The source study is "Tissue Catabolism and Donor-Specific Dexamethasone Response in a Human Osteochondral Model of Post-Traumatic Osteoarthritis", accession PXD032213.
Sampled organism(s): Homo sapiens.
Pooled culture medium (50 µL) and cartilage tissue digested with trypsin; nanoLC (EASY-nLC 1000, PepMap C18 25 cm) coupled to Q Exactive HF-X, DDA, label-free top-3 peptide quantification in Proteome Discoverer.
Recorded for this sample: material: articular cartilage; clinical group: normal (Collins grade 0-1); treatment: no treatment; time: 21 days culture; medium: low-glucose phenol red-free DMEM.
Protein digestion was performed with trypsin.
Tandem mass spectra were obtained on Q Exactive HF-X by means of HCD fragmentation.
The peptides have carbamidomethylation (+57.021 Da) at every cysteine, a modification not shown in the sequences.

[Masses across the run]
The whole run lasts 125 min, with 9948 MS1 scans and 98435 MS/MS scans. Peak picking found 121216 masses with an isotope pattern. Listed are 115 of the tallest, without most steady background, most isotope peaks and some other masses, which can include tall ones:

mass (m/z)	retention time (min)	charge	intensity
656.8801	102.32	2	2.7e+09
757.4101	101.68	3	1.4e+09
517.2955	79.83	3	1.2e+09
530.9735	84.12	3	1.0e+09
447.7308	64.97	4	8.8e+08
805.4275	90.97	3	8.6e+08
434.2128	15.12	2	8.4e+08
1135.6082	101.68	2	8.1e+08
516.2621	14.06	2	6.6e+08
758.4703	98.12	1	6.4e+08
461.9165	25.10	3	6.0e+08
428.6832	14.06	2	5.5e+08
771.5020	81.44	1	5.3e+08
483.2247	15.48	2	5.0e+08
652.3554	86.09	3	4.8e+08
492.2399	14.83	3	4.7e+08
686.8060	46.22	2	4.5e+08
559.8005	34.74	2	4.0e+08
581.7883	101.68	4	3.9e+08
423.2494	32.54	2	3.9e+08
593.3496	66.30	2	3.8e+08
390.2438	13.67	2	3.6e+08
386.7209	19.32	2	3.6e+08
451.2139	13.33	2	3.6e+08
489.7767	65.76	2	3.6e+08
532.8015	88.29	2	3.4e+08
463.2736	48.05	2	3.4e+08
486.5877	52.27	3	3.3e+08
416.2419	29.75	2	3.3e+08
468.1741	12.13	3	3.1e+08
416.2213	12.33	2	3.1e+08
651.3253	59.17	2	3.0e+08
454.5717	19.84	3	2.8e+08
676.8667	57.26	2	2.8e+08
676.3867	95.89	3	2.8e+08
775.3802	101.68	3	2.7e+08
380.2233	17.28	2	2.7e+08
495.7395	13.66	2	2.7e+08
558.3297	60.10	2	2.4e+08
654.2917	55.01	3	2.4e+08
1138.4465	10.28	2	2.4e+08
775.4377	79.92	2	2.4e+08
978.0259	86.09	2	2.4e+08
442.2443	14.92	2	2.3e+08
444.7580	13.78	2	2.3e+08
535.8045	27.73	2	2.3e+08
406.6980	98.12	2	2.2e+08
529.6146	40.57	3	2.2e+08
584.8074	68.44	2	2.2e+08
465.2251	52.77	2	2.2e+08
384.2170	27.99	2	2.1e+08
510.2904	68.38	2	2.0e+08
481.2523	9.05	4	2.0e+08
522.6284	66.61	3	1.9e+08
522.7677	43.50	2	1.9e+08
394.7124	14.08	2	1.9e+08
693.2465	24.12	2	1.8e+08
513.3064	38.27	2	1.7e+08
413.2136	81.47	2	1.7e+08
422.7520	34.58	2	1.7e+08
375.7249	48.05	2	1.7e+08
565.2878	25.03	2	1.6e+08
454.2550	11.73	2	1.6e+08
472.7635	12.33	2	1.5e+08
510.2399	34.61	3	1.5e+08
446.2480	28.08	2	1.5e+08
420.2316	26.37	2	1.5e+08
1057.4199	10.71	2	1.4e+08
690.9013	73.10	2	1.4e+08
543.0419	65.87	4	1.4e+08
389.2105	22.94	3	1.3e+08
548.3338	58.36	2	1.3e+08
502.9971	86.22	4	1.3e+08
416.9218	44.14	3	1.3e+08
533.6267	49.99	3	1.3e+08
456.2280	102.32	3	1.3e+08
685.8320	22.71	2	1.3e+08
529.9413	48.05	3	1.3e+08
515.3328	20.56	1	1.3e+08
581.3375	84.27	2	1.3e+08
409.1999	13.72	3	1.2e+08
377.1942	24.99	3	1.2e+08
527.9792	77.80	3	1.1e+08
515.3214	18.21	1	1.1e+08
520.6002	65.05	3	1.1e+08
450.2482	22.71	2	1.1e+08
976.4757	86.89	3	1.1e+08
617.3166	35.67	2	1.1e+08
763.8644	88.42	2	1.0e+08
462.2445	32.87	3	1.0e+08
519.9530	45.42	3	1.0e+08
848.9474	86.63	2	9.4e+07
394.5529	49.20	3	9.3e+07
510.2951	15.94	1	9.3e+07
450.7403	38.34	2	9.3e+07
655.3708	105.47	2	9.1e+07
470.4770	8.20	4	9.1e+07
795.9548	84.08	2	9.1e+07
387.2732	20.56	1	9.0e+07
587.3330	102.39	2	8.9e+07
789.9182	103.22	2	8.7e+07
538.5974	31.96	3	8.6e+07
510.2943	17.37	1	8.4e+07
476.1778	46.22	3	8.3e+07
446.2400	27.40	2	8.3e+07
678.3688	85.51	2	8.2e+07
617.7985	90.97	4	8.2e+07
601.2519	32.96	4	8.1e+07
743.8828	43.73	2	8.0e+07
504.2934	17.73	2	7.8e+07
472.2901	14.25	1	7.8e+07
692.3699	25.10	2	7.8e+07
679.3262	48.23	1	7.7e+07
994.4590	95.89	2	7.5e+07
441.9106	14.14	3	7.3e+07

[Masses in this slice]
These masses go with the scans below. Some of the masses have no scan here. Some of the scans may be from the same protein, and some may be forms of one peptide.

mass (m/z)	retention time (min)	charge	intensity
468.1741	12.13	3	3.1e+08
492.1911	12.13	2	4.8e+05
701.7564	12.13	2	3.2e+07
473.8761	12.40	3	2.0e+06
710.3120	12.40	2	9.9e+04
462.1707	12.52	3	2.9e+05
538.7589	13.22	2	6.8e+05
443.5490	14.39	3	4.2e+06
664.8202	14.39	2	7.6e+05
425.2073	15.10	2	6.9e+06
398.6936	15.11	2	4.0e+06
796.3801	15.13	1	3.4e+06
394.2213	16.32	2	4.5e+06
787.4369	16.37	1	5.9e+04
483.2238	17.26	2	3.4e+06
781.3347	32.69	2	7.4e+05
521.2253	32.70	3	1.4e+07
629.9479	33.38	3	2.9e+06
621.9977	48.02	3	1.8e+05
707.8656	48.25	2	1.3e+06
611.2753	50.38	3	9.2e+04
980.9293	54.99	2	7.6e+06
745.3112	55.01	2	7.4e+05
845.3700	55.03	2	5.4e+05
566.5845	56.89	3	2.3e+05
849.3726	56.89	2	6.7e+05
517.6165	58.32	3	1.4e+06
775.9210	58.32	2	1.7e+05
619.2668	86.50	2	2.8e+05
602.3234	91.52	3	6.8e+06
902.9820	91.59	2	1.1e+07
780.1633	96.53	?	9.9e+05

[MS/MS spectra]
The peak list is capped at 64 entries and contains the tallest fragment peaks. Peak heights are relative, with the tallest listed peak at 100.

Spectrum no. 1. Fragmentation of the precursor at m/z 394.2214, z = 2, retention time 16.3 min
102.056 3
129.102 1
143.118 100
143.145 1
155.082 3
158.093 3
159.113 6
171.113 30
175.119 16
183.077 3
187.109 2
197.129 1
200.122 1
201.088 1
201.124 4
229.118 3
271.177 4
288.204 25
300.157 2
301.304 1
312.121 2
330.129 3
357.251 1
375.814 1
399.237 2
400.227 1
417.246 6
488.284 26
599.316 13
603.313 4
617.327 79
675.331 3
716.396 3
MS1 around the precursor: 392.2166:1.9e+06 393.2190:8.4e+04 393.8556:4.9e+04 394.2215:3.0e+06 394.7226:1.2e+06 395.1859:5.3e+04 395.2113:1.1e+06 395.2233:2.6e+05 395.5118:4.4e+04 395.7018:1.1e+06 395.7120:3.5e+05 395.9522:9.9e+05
Peak identities: y(1)+ 175.119, y(2)+ 288.204, y(3)+ 417.246, y(4)+ 488.284, y(5)+ 617.327, y(6)+ 716.396, b(2)+ 171.113, b(3)+ 300.157, y(1)-NH3+ 158.093, y(2)-NH3+ 271.177, y(3)-H2O+ 399.237, y(5)-H2O+ 599.316, a(2)+ 143.118, int EA-H2O 183.077, int EA 201.088, int VE-CO 201.124, int VE 229.118, int EAE-H2O 312.121, int EAE 330.129, immonium E 102.056
Peptide: AVEAELR
Confidence: very strong, 99%
From: Matrilin-4 (MATN4, O95460)

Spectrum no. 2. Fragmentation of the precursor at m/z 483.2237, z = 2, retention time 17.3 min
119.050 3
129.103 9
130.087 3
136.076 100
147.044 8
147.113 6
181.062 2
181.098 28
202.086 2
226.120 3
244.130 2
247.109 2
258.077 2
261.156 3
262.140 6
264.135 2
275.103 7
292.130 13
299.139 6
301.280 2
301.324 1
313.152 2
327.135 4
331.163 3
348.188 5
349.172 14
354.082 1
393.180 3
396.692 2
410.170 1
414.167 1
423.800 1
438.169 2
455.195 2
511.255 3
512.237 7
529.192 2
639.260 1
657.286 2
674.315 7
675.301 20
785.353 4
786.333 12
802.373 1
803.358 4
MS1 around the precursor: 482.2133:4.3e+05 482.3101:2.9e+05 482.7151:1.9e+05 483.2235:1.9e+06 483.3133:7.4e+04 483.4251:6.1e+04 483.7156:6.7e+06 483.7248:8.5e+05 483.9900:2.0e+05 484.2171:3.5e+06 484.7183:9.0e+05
Peak identities: y(1)+ 147.113, y(2)+ 261.156, y(3)+ 348.188, y(4)+ 511.255, y(5)+ 674.315, y(6)+ 802.373, b(2)+ 292.130, b(3)+ 455.195, y(1)-H2O+ 129.103, y(1)-NH3+ 130.087, y(2)-NH3+ 244.130, y(3)-NH3+ 331.163, y(5)-NH3+ 657.286, y(6)-NH3+ 785.353, y(6)-NH3++ 393.180, b(2)-NH3+ 275.103, b(3)-NH3+ 438.169, a(2)+ 264.135, int YY-CO 299.139, int YY 327.135, int YYS 414.167, immonium Y 136.076
Peptide: YQYYSNK
Confidence: very strong, 99%
From: Phospholipase A2, membrane associated (PLA2G2A, P14555)

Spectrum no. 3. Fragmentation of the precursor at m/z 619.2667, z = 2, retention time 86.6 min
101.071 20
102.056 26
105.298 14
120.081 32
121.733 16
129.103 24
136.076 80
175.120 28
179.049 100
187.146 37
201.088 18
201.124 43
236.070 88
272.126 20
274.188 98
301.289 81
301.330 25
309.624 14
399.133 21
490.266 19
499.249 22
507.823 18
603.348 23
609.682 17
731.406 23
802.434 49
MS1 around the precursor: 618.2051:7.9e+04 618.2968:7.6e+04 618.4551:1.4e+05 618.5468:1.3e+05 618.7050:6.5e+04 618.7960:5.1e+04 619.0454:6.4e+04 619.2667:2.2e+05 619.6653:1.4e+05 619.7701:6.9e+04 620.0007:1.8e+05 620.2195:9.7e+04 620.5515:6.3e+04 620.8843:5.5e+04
Peak identities: y(1)+ 179.049, y(2)+ 236.070, y(3)+ 399.133, b(2)+ 201.088, b(3)+ 272.126, a(1)+ 102.056, int LS 201.124, immonium F 120.081, immonium Y 136.076
Peptide: EAALSYGFYGC
Confidence: very strong, 99%
From: Phospholipase A2, membrane associated (PLA2G2A, P14555)

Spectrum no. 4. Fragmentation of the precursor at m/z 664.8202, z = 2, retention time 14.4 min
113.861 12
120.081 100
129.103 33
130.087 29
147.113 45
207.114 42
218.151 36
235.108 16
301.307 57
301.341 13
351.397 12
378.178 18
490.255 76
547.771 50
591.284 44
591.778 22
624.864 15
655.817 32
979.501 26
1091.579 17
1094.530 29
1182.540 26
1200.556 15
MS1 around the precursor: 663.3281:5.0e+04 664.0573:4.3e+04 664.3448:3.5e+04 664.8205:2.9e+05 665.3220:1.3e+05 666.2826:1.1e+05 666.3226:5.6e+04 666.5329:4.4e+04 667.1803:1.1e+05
Peak identities: y(1)+ 147.113, y(2)+ 218.151, y(3)+ 378.178, y(9)+ 979.501, y(9)++ 490.255, y(10)+ 1094.530, y(10)++ 547.771, y(11)++ 591.284, b(2)+ 235.108, y(1)-H2O+ 129.103, y(1)-NH3+ 130.087, a(2)+ 207.114, precursor-H2O++ 655.817, immonium F 120.081
Peptide: FSN[Deamidated]SGSRITCAK
Confidence: very strong, 99%
From: Phospholipase A2, membrane associated (PLA2G2A, P14555)

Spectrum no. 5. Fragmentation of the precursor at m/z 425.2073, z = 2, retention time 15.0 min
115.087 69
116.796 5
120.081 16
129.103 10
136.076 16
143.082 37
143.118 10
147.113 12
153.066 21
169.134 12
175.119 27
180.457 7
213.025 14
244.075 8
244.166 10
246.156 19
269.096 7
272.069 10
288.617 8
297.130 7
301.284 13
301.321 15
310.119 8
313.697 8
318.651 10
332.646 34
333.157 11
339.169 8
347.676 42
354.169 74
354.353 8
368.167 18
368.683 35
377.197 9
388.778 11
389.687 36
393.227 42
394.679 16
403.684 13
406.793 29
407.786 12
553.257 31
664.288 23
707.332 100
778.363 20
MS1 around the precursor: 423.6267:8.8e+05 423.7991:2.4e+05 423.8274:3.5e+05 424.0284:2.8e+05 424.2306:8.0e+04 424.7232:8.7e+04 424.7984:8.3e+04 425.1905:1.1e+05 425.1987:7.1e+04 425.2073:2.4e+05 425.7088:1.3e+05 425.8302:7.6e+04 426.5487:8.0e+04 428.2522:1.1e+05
Peak identities: y(1)+ 175.119, y(2)+ 246.156, y(3)+ 393.227, y(4)+ 553.257, y(5)++ 318.651, y(6)+ 707.332, y(6)++ 354.169, y(7)+ 778.363, y(7)++ 389.687, b(2)+ 143.082, a(2)+ 115.087, int T[Dehydrated]C 244.075, immonium F 120.081
Peptide: AAAT[Dehydrated]CFAR
Confidence: strong, 90%
From: Phospholipase A2, membrane associated (PLA2G2A, P14555)

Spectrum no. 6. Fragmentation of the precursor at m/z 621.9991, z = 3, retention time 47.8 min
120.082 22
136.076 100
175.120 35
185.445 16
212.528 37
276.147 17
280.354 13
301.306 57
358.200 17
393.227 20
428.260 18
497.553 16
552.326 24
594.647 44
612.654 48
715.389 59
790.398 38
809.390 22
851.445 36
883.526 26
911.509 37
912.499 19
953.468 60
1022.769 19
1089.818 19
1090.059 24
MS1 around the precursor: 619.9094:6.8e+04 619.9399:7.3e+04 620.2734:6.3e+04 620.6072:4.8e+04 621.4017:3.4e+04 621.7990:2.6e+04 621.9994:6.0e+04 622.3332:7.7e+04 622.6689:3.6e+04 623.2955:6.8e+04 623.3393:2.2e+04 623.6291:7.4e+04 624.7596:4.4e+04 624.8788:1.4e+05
Peak identities: y(1)+ 175.120, y(7)+ 790.398, y(8)+ 953.468, b(5)+ 552.326, b(6)+ 715.389, b(6)++ 358.200, b(8)+ 911.509, immonium Y 136.076
Peptide: RPALNYPVYGETTQVR
Confidence: strong, 90%
From: Proteoglycan 4 (PRG4, Q92954)

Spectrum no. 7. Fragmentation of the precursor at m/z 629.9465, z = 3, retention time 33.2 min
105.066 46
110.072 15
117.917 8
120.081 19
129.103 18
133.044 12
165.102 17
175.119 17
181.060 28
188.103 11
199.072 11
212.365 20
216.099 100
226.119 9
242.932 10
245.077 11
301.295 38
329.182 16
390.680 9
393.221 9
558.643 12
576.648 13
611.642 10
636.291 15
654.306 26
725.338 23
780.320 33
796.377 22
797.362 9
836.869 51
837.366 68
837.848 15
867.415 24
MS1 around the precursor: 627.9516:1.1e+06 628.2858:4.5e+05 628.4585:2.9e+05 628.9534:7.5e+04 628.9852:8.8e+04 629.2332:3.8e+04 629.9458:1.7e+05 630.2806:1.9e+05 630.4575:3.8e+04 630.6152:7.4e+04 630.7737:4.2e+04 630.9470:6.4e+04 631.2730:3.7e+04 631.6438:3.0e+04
Peak identities: y(1)+ 175.119, y(3)+ 393.221, y(5)+ 654.306, y(6)+ 725.338, y(7)+ 796.377, y(8)+ 867.415, y(13)++ 780.320, y(14)++ 836.869, b(2)+ 216.099, b(3)+ 329.182, y(5)-H2O+ 636.291, b(2)-NH3+ 199.072, a(2)+ 188.103, immonium F 120.081, immonium C(cam) 133.044, y(14)++ isotope 837.366
Peptide: SQLCECDKAAATCFAR
Confidence: very strong, 99%
From: Phospholipase A2, membrane associated (PLA2G2A, P14555)

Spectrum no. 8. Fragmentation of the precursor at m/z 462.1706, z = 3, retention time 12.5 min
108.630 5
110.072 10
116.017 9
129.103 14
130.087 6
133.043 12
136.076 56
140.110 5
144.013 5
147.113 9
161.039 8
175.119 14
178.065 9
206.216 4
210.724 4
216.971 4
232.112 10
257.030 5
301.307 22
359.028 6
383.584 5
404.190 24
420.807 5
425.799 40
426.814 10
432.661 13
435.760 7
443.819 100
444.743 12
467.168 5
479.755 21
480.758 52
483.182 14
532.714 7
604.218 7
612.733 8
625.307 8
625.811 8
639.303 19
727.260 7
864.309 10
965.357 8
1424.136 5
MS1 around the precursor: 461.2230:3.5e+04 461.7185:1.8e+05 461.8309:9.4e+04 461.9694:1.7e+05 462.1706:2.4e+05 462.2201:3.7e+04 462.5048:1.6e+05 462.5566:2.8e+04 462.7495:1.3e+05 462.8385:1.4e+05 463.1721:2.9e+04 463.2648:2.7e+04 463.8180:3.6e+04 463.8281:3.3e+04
Peak identities: y(1)+ 147.113, y(5)+ 727.260, y(6)+ 864.309, y(6)++ 432.661, y(7)+ 965.357, y(7)++ 483.182, y(8)++ 532.714, y(9)++ 612.733, y(1)-H2O+ 129.103, y(1)-NH3+ 130.087, y(9)-NH3++ 604.218, a(1)+ 133.043, immonium H 110.072, immonium Y 136.076
Peptide: CCVTHD[Dehydrated]CCYK
Confidence: strong, 85%
From: Phospholipase A2, membrane associated (PLA2G2A, P14555)

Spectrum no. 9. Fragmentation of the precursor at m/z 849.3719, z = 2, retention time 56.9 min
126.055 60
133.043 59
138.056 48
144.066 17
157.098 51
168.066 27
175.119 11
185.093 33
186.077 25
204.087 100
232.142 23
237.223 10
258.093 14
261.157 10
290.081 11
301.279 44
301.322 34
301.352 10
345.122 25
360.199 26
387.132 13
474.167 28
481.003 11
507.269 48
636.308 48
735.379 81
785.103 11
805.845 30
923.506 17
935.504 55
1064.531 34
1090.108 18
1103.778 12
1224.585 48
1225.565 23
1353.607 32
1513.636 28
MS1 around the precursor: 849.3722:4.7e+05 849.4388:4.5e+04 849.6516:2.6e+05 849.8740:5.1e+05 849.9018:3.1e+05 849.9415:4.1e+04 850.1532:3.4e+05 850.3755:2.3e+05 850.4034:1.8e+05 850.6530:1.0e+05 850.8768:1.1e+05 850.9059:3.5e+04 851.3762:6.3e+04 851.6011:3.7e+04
Peak identities: y(1)+ 175.119, y(2)+ 232.142, y(3)+ 360.199, y(4)+ 507.269, y(5)+ 636.308, y(6)+ 735.379, y(8)+ 935.504, y(9)+ 1064.531, y(10)+ 1224.585, y(11)+ 1353.607, y(12)+ 1513.636, y(13)++ 805.845, b(2)+ 185.093, b(3)+ 345.122, b(4)+ 474.167, a(2)+ 157.098, int PC 258.093, int CE 290.081, int PCE 387.132, immonium C(cam) 133.043
Peptide: SPCECESLVEFQGR
Confidence: very strong, 99%
From: Matrilin-4 (MATN4, O95460)

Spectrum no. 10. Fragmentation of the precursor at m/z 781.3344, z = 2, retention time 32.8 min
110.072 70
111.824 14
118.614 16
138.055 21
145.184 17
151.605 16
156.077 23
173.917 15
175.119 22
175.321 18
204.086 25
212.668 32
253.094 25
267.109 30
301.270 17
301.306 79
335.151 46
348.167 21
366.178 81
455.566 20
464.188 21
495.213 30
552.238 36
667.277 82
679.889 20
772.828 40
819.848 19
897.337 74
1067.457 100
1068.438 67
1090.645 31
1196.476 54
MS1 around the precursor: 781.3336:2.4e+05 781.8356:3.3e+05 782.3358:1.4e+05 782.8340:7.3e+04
Peak identities: y(1)+ 175.119, y(2)+ 335.151, y(3)+ 464.188, y(6)+ 897.337, y(8)+ 1067.457, y(9)+ 1196.476, y(10)++ 667.277, b(3)+ 366.178, b(4)+ 495.213, b(5)+ 552.238, b(3)-H2O+ 348.167, precursor-NH3++ 772.828, int DH 253.094, int HE 267.109, immonium H 110.072
Peptide: LDHEGICCIECR
Confidence: very strong, 99%
From: Leukocyte cell-derived chemotaxin 1 (CNMD, O75829)

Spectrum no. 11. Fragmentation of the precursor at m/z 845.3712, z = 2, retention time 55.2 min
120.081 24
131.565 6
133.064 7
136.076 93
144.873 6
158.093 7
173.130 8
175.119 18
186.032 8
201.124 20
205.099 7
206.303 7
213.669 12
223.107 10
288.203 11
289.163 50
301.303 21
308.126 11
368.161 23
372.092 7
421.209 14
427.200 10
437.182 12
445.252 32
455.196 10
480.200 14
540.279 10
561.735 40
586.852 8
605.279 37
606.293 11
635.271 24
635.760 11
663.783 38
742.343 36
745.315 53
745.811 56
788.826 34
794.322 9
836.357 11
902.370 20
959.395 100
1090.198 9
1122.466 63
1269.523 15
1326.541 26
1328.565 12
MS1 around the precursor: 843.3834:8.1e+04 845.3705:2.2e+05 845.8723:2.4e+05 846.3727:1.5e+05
Peak identities: y(1)+ 175.119, y(3)+ 289.163, y(5)+ 445.252, y(6)+ 605.279, y(7)+ 742.343, y(8)+ 902.370, y(9)+ 959.395, y(9)++ 480.200, y(10)+ 1122.466, y(10)++ 561.735, y(11)+ 1269.523, y(11)++ 635.271, y(12)+ 1326.541, y(12)++ 663.783, y(13)++ 745.315, y(14)++ 788.826, b(2)+ 201.124, b(4)+ 421.209, y(1)-NH3+ 158.093, a(2)+ 173.130, precursor-H2O++ 836.357, int GF 205.099, int SYG 308.126, int YGF 368.161, int SYGF 455.196, immonium F 120.081, immonium Y 136.076, y(13)++ isotope 745.811
Peptide: LSYGFYGCHCGVGGR
Confidence: very strong, 99%
From: Phospholipase A2, membrane associated (PLA2G2A, P14555)

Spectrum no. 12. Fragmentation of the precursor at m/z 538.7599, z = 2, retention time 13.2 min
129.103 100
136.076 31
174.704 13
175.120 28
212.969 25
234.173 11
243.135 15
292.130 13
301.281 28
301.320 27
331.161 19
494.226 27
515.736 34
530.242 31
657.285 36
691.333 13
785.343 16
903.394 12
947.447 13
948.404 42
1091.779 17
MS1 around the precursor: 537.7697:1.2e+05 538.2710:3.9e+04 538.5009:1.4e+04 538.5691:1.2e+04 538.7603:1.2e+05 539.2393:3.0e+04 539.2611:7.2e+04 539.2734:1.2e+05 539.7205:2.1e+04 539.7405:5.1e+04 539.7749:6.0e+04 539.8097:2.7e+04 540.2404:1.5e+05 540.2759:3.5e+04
Peak identities: y(3)+ 331.161, y(4)+ 494.226, y(5)+ 657.285, y(6)+ 785.343, y(7)+ 948.404, y(1)-H2O+ 129.103, precursor-NH3++ 530.242, immonium Y 136.076
Peptide: KYQYYSN[Ammonia-loss]K
Confidence: moderate, 70%
From: Phospholipase A2, membrane associated (PLA2G2A, P14555), if the peptide is right

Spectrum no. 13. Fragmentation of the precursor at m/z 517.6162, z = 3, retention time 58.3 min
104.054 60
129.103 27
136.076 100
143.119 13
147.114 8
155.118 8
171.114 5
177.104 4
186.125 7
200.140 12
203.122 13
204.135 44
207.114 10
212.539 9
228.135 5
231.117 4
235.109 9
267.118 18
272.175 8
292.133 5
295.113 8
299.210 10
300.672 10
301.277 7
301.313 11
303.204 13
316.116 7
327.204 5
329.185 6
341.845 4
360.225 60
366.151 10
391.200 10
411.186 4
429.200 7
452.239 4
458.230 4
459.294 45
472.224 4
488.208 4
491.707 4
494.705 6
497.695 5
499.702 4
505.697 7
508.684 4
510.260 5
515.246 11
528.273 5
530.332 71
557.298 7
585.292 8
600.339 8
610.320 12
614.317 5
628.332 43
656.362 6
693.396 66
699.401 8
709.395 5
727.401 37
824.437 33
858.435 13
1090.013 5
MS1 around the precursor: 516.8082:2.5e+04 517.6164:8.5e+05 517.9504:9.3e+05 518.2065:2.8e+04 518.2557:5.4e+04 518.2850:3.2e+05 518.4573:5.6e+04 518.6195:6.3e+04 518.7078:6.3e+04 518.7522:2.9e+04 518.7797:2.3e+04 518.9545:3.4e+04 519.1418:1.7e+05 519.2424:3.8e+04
Peak identities: y(1)+ 147.114, y(2)+ 204.135, y(3)+ 303.204, y(4)+ 360.225, y(5)+ 459.294, y(6)+ 530.332, y(7)+ 693.396, y(8)+ 824.437, b(2)+ 200.140, b(3)+ 329.185, b(4)+ 458.230, b(5)+ 515.246, b(6)+ 628.332, b(7)+ 727.401, b(8)+ 858.435, y(1)-H2O+ 129.103, y(2)-H2O+ 186.125, b(6)-H2O+ 610.320, b(7)-H2O+ 709.395, a(6)+ 600.339, int GI-CO 143.119, int GI 171.114, int VM-CO 203.122, int YA-CO 207.114, int AVG 228.135, int VM 231.117, int YA 235.109, int MY-CO 267.118, int MY 295.113, int EEG 316.116, int AVGV 327.204, int MYA 366.151, int YAVG 391.200, int EEGI 429.200, immonium M 104.054, immonium Y 136.076
Peptide: AKEEGIVMYAVGVGK
Confidence: very strong, 99%
From: Matrilin-4 (MATN4, O95460)

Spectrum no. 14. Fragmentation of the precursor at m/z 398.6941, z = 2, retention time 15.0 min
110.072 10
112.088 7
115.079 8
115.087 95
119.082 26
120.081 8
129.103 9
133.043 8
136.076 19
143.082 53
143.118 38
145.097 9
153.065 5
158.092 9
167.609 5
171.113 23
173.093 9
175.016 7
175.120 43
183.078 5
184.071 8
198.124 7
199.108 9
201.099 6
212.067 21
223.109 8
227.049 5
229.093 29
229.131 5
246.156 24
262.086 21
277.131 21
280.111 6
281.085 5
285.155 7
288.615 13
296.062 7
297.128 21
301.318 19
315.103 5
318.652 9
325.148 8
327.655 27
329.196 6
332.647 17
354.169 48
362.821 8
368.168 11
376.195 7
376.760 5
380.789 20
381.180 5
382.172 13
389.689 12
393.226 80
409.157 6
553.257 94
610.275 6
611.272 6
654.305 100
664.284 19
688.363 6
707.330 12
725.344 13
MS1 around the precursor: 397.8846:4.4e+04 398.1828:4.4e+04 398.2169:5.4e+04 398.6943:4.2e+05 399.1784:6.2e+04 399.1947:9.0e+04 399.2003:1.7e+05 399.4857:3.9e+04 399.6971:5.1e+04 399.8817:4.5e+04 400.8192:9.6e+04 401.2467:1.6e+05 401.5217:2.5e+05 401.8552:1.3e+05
Relative to scan 7, the neutral mass is about 1091.44 Da lighter. Shared peaks include scan 7's y(1)+, y(3)+, y(5)+ and y(6)+.
Peak identities: y(1)+ 175.120, y(2)+ 246.156, y(3)+ 393.226, y(4)+ 553.257, y(4)++ 277.131, y(5)+ 654.305, y(5)++ 327.655, y(6)+ 725.344, b(2)+ 143.082, y(1)-NH3+ 158.092, y(2)-NH3+ 229.131, y(3)-NH3+ 376.195, y(5)-H2O++ 318.652, y(6)-H2O+ 707.330, y(6)-H2O++ 354.169, a(2)+ 115.087, precursor-H2O++ 389.689, int AT-CO 145.097, int AT 173.093, int TC 262.086, int TCF 409.157, immonium R-NH3 112.088, immonium F 120.081, immonium C(cam) 133.043
Peptide: AATCFAR
Confidence: very strong, 99%
From: Phospholipase A2, membrane associated (PLA2G2A, P14555)

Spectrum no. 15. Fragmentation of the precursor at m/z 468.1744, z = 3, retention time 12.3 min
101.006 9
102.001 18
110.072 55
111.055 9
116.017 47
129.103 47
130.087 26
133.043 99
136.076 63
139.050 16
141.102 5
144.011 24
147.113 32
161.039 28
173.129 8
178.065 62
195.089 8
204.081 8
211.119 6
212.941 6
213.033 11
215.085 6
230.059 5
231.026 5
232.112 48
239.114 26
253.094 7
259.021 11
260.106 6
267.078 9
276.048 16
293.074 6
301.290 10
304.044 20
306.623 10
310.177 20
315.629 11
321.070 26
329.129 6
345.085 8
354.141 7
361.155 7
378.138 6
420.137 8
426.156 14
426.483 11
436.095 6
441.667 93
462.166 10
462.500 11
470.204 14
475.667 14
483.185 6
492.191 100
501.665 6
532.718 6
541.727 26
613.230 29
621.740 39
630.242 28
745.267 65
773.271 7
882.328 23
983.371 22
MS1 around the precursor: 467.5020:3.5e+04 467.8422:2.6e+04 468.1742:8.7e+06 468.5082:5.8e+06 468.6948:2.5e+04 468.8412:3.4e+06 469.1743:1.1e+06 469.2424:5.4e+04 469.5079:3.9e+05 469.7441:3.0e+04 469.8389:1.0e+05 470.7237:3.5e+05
Against scan 8, this peptide measures about 18.01 Da heavier. Shared peaks include scan 8's y(1)+. Shifted by that mass, divided by the ion's charge: that scan's y(5)+ to 745.267, y(6)+ to 882.328, y(6)++ to 441.667, y(7)+ to 983.371, y(7)++ to 492.191.
Peak identities: y(1)+ 147.113, y(2)+ 310.177, y(3)+ 470.204, y(4)+ 630.242, y(5)+ 745.267, y(6)+ 882.328, y(6)++ 441.667, y(7)+ 983.371, y(7)++ 492.191, y(8)++ 541.727, y(9)++ 621.740, b(2)+ 321.070, b(3)+ 420.137, b(6)+ 773.271, y(1)-H2O+ 129.103, y(1)-NH3+ 130.087, y(7)-H2O++ 483.185, y(8)-H2O++ 532.718, y(9)-NH3++ 613.230, b(6)-H2O++ 378.138, a(1)+ 133.043, a(2)+ 293.074, precursor-H2O+++ 462.166, precursor-NH3+++ 462.500, int TH-CO 211.119, int CV-CO 232.112, int TH 239.114, int HD 253.094, int CV 260.106, int THD 354.141, int CVT 361.155, int DCC 436.095, immonium H 110.072, immonium Y 136.076
Peptide: CCVTHDCCYK
Confidence: very strong, 99%
From: Phospholipase A2, membrane associated (PLA2G2A, P14555)

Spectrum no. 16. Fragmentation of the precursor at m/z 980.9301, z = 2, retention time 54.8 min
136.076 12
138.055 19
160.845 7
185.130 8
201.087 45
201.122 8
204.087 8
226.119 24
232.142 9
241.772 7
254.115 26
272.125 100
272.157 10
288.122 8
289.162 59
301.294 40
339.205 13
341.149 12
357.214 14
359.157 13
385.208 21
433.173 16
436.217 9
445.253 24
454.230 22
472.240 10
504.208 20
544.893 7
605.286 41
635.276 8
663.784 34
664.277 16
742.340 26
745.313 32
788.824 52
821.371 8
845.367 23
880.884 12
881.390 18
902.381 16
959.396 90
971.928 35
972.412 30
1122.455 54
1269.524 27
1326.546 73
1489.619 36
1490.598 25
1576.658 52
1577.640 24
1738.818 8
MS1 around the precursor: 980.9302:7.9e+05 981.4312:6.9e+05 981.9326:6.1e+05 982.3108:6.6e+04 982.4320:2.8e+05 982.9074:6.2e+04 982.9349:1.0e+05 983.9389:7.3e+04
Compared with scan 11, the neutral mass is about 271.12 Da heavier. Recurring here: scan 11's y(9)+, y(10)+, y(11)+, y(11)++, y(12)+, y(12)++, y(13)++ and y(14)++. Moved by the same mass: that scan's b(2)+ to 472.240 (b(5)+ here).
Peak identities: y(2)+ 232.142, y(3)+ 289.162, y(5)+ 445.253, y(6)+ 605.286, y(7)+ 742.340, y(8)+ 902.381, y(9)+ 959.396, y(10)+ 1122.455, y(11)+ 1269.524, y(11)++ 635.276, y(12)+ 1326.546, y(12)++ 663.784, y(13)+ 1489.619, y(13)++ 745.313, y(14)+ 1576.658, y(14)++ 788.824, y(15)++ 845.367, y(16)++ 880.884, b(2)+ 201.087, b(3)+ 272.125, b(4)+ 385.208, b(5)+ 472.240, b(3)-H2O+ 254.115, b(5)-H2O+ 454.230, b(8)-H2O+ 821.371, a(4)+ 357.214, precursor-H2O++ 971.928, precursor-NH3++ 972.412, int AL 185.130, int LS 201.122, immonium Y 136.076, y(16)++ isotope 881.390
Peptide: EAALSYGFYGCHCGVGGR
Confidence: very strong, 99%
From: Phospholipase A2, membrane associated (PLA2G2A, P14555)

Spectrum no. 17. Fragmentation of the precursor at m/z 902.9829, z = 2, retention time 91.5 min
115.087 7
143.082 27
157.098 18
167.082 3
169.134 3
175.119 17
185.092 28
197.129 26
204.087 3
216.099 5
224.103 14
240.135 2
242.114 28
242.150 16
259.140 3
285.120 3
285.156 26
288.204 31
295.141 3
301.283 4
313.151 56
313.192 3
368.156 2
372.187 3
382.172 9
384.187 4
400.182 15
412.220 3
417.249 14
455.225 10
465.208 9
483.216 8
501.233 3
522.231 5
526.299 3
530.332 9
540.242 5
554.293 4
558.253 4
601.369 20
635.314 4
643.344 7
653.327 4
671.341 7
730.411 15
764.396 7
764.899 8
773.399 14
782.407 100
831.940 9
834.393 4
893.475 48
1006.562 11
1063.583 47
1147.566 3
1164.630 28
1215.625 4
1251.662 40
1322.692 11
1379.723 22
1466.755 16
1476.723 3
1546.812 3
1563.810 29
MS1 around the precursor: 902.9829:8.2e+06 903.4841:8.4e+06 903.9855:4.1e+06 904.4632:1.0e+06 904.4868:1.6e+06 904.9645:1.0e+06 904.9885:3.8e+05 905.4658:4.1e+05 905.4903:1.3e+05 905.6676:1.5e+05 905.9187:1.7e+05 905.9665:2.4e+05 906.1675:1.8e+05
Peak identities: y(1)+ 175.119, y(2)+ 288.204, y(3)+ 417.249, y(4)+ 530.332, y(5)+ 601.369, y(6)+ 730.411, y(7)+ 893.475, y(8)+ 1006.562, y(9)+ 1063.583, y(10)+ 1164.630, y(11)+ 1251.662, y(12)+ 1322.692, y(13)+ 1379.723, y(14)+ 1466.755, y(15)+ 1563.810, y(15)++ 782.407, y(16)++ 831.940, b(2)+ 143.082, b(3)+ 242.150, b(7)+ 554.293, y(15)-H2O++ 773.399, a(2)+ 115.087, a(7)+ 526.299, int PS-CO 157.098, int PS-H2O 167.082, int VP-CO 169.134, int PS 185.092, int VP 197.129, int SGA 216.099, int PSG-H2O 224.103, int PSG 242.114, int PSGA 313.151, int PSGAS 400.182, int PSGAST 501.233
Peptide: AAVPSGASTGIYEALELR
Confidence: very strong, 99%
From: Alpha-enolase (ENO1, P06733) (or a close relative)

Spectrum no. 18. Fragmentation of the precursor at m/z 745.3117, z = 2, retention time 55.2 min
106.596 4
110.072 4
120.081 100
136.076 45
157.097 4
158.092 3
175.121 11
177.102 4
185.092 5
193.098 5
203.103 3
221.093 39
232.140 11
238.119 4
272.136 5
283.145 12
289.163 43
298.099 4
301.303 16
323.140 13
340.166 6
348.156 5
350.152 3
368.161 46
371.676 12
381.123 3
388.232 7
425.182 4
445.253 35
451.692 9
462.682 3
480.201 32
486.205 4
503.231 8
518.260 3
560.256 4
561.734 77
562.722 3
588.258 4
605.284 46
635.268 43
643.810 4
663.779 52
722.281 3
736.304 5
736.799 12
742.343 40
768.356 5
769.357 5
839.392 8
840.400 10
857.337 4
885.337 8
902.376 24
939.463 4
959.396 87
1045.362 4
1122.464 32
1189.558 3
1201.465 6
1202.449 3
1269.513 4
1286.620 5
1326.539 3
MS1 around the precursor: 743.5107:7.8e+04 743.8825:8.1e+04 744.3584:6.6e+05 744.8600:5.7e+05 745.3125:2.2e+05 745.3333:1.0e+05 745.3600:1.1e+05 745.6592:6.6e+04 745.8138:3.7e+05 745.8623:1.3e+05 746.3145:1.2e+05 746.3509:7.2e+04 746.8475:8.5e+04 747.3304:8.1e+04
Compared with scan 11, this peptide measures about 200.12 Da lighter. The two peak together, so the shorter may have broken off the longer in the ion source. The peaks in common include that scan's y(8)+, y(9)+, y(9)++, y(10)+, y(10)++, y(11)++, y(12)+ and y(12)++. Moved by the same mass: that scan's b(4)+ to 221.093 (b(2)+ here).
Peak identities: y(1)+ 175.121, y(2)+ 232.140, y(3)+ 289.163, y(4)+ 388.232, y(5)+ 445.253, y(6)+ 605.284, y(7)+ 742.343, y(7)++ 371.676, y(8)+ 902.376, y(8)++ 451.692, y(9)+ 959.396, y(9)++ 480.201, y(10)+ 1122.464, y(10)++ 561.734, y(11)++ 635.268, y(12)+ 1326.539, y(12)++ 663.779, b(2)+ 221.093, b(3)+ 368.161, b(7)+ 885.337, b(8)+ 1045.362, b(10)+ 1201.465, y(1)-NH3+ 158.092, y(3)-NH3+ 272.136, y(6)-NH3+ 588.258, b(3)-H2O+ 350.152, a(2)+ 193.098, a(3)+ 340.166, a(7)+ 857.337, precursor-H2O++ 736.304, precursor-NH3++ 736.799, int GV 157.097, int CH 298.099, int YGC 381.123, int GFYG 425.182, immonium H 110.072, immonium F 120.081, immonium Y 136.076
Peptide: YGFYGCHCGVGGR
Confidence: very strong, 99%
From: Phospholipase A2, membrane associated (PLA2G2A, P14555)

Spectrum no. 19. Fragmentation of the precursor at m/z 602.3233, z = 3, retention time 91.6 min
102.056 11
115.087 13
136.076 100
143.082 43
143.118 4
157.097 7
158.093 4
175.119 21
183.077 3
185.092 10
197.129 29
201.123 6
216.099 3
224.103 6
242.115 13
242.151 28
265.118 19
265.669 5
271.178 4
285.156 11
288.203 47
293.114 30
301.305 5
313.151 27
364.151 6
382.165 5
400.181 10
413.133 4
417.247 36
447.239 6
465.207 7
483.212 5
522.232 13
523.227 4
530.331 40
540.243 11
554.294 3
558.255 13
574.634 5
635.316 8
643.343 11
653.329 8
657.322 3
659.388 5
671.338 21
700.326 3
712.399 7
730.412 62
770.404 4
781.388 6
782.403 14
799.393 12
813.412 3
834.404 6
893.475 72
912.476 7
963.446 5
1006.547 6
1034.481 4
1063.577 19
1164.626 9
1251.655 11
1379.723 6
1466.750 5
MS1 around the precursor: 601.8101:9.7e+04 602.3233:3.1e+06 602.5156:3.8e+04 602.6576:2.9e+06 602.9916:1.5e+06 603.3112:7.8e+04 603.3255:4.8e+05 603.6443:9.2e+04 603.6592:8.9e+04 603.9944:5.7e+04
The same neutral mass as scan 17, in a different charge state and at about the same time. Shared peaks include that scan's y(7)+, y(8)+, y(9)+, y(10)+, y(11)+, y(13)+, y(14)+ and y(15)++.
Peak identities: y(1)+ 175.119, y(2)+ 288.203, y(3)+ 417.247, y(4)+ 530.331, y(4)++ 265.669, y(6)+ 730.412, y(7)+ 893.475, y(7)++ 447.239, y(8)+ 1006.547, y(9)+ 1063.577, y(10)+ 1164.626, y(11)+ 1251.655, y(13)+ 1379.723, y(14)+ 1466.750, y(15)++ 782.403, b(2)+ 143.082, b(3)+ 242.151, b(7)+ 554.294, b(10)+ 799.393, b(11)+ 912.476, y(1)-NH3+ 158.093, y(2)-NH3+ 271.178, y(6)-H2O+ 712.399, b(10)-H2O+ 781.388, a(2)+ 115.087, int PS-CO 157.097, int PS 185.092, int VP 197.129, int SGA 216.099, int PSG-H2O 224.103, int PSG 242.115, int YE-CO 265.118, int YE 293.114, int PSGA 313.151, int YEA 364.151, int PSGAS 400.181, immonium E 102.056, immonium Y 136.076
Peptide: AAVPSGASTGIYEALELR
Confidence: very strong, 99%
From: Alpha-enolase (ENO1, P06733) (or a close relative)

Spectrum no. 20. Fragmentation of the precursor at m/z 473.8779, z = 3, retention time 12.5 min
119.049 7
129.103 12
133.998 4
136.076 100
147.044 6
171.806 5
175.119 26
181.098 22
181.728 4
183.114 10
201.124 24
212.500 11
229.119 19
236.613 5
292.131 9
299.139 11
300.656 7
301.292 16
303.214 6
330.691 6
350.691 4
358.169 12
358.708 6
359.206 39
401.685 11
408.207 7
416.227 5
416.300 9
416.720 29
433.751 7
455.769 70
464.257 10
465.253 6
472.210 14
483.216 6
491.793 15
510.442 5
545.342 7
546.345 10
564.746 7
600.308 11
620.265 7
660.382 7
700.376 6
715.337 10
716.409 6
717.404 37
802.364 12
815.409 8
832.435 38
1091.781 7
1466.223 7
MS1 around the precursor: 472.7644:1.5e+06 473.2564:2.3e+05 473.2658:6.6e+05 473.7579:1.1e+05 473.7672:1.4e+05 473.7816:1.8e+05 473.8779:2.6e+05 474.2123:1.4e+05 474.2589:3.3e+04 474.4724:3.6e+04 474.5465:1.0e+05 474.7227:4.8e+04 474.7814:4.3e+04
Against scan 2, this peptide measures about 454.18 Da heavier. Shared peaks include scan 2's b(2)+. Shifted by that mass: that scan's y(2)+ to 715.337 (y(5)+ here), y(3)+ to 802.364 (y(6)+ here).
Peak identities: y(1)+ 175.119, y(3)+ 472.210, y(4)+ 600.308, y(4)++ 300.656, y(5)+ 715.337, y(5)++ 358.169, y(6)+ 802.364, y(6)++ 401.685, y(7)++ 483.216, y(8)++ 564.746, b(2)+ 292.131, y(9)-NH3++ 620.265, immonium Y 136.076
Peptide: YQYYSN[Deamidated]KHCR
Confidence: very strong, 99%
From: Phospholipase A2, membrane associated (PLA2G2A, P14555)

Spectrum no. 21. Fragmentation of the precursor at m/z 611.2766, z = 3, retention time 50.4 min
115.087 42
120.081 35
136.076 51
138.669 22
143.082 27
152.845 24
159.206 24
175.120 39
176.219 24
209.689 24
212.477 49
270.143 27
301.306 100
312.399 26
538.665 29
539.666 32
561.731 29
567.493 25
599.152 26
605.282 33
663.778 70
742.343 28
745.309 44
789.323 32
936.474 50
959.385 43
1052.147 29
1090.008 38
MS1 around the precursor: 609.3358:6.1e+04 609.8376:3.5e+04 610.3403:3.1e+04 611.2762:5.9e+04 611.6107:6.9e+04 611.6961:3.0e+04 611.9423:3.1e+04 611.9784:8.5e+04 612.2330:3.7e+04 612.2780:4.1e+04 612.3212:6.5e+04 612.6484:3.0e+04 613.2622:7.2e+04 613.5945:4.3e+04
Relative to scan 16, this peptide measures about 129.04 Da lighter. Shared peaks include scan 16's y(6)+, y(7)+, y(9)+, y(12)++ and y(13)++. Shifted by that mass: that scan's b(3)+ to 143.082 (b(2)+ here).
Peak identities: y(1)+ 175.120, y(6)+ 605.282, y(7)+ 742.343, y(9)+ 959.385, y(10)++ 561.731, y(12)++ 663.778, y(13)++ 745.309, b(2)+ 143.082, a(2)+ 115.087, immonium F 120.081, immonium Y 136.076
Peptide: AALSYGFYGCHCGVGGR
Confidence: very strong, 99%
From: Phospholipase A2, membrane associated (PLA2G2A, P14555)

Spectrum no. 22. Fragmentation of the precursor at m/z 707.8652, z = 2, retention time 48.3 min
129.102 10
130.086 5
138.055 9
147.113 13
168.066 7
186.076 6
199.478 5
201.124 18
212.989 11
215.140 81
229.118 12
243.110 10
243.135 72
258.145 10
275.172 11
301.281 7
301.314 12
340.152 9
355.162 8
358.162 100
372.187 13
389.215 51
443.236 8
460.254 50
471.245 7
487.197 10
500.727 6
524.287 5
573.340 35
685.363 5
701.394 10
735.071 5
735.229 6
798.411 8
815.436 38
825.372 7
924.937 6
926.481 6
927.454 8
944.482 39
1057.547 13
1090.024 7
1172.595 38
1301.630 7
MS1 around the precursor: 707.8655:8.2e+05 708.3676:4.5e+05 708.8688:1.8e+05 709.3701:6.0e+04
Peak identities: y(1)+ 147.113, y(2)+ 275.172, y(3)+ 389.215, y(4)+ 460.254, y(5)+ 573.340, y(6)+ 701.394, y(7)+ 815.436, y(8)+ 944.482, y(10)+ 1172.595, y(11)+ 1301.630, b(2)+ 243.135, b(3)+ 358.162, b(4)+ 471.245, y(1)-H2O+ 129.102, y(1)-NH3+ 130.086, y(2)-NH3+ 258.145, y(3)-NH3+ 372.187, y(7)-NH3+ 798.411, y(8)-H2O+ 926.481, y(8)-NH3+ 927.454, b(3)-H2O+ 340.152, b(7)-NH3+ 825.372, a(2)+ 215.140, int DL-CO 201.124, int DL 229.118, int NQ 243.110
Peptide: LEDLENQLANQK
Confidence: very strong, 99%
From: Matrilin-4 (MATN4, O95460)

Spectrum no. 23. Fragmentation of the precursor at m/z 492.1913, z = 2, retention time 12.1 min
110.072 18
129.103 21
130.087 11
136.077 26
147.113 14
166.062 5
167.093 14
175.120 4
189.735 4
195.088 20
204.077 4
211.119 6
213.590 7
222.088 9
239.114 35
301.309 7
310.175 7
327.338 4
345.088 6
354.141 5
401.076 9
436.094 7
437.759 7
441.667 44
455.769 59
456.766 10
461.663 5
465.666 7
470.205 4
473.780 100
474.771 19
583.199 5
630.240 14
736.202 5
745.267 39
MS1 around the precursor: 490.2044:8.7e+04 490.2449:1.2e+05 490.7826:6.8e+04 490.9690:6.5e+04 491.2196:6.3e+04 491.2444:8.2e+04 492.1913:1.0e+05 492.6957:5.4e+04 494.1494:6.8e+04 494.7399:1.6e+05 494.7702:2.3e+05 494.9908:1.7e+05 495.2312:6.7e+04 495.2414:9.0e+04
Relative to scan 15, the neutral mass is about 419.13 Da lighter. The two peak together, so the shorter may have broken off the longer in the ion source. The peaks in common include scan 15's y(1)+, y(2)+, y(3)+, y(4)+, y(5)+ and y(6)++. Shifted by that mass: scan 15's b(6)+ to 354.141 (b(3)+ here).
Peak identities: y(1)+ 147.113, y(2)+ 310.175, y(3)+ 470.205, y(4)+ 630.240, y(5)+ 745.267, y(6)++ 441.667, b(2)+ 239.114, b(3)+ 354.141, y(1)-H2O+ 129.103, y(1)-NH3+ 130.087, a(2)+ 211.119, int DCC 436.094, immonium H 110.072, immonium Y 136.077
Peptide: THDCCYK
Confidence: very strong, 99%
From: Phospholipase A2, membrane associated (PLA2G2A, P14555)

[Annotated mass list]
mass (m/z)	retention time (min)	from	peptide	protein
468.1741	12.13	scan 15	CCVTHDCCYK	PLA2G2A
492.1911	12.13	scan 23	THDCCYK	PLA2G2A
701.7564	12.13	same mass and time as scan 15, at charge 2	CCVTHDCCYK	PLA2G2A
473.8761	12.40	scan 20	YQYYSN[Deamidated]KHCR	PLA2G2A
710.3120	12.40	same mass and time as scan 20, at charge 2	YQYYSN[Deamidated]KHCR	PLA2G2A
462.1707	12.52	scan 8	CCVTHD[Dehydrated]CCYK	PLA2G2A
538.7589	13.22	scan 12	KYQYYSN[Ammonia-loss]K (uncertain)	PLA2G2A, if the peptide is right
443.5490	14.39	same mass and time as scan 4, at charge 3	FSN[Deamidated]SGSRITCAK	PLA2G2A
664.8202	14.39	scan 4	FSN[Deamidated]SGSRITCAK	PLA2G2A
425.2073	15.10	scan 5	AAAT[Dehydrated]CFAR	PLA2G2A
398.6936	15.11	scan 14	AATCFAR	PLA2G2A
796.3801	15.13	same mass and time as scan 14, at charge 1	AATCFAR	PLA2G2A
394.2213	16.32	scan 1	AVEAELR	MATN4
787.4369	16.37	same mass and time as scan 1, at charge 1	AVEAELR	MATN4
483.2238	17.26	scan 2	YQYYSNK	PLA2G2A
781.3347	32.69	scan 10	LDHEGICCIECR	CNMD
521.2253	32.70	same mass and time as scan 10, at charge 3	LDHEGICCIECR	CNMD
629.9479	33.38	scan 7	SQLCECDKAAATCFAR	PLA2G2A
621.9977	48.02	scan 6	RPALNYPVYGETTQVR	PRG4
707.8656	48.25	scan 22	LEDLENQLANQK	MATN4
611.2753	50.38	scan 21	AALSYGFYGCHCGVGGR	PLA2G2A
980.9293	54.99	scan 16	EAALSYGFYGCHCGVGGR	PLA2G2A
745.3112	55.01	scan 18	YGFYGCHCGVGGR	PLA2G2A
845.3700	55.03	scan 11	LSYGFYGCHCGVGGR	PLA2G2A
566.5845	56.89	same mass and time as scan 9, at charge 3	SPCECESLVEFQGR	MATN4
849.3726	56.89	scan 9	SPCECESLVEFQGR	MATN4
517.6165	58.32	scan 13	AKEEGIVMYAVGVGK	MATN4
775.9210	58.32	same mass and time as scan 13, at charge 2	AKEEGIVMYAVGVGK	MATN4
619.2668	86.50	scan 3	EAALSYGFYGC	PLA2G2A
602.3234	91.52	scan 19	AAVPSGASTGIYEALELR	ENO1 (or a close relative)
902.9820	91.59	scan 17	AAVPSGASTGIYEALELR	ENO1 (or a close relative)
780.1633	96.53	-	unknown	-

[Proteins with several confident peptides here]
- Scans 1, 9, 13 and 22: 4 peptides of Matrilin-4 (MATN4, O95460). These scans cover residues 513-534, 579-592 and 611-622 of its 622 residues.
- Scans 2, 3, 4, 5, 7, 8, 11, 14, 15, 16, 18, 20, 21 and 23: 13 peptides of Phospholipase A2, membrane associated (PLA2G2A, P14555). These scans cover residues 36-53, 63-72, 88-99, 105-120 and 129-138 of its 144 residues. Scan 12 may belong here too.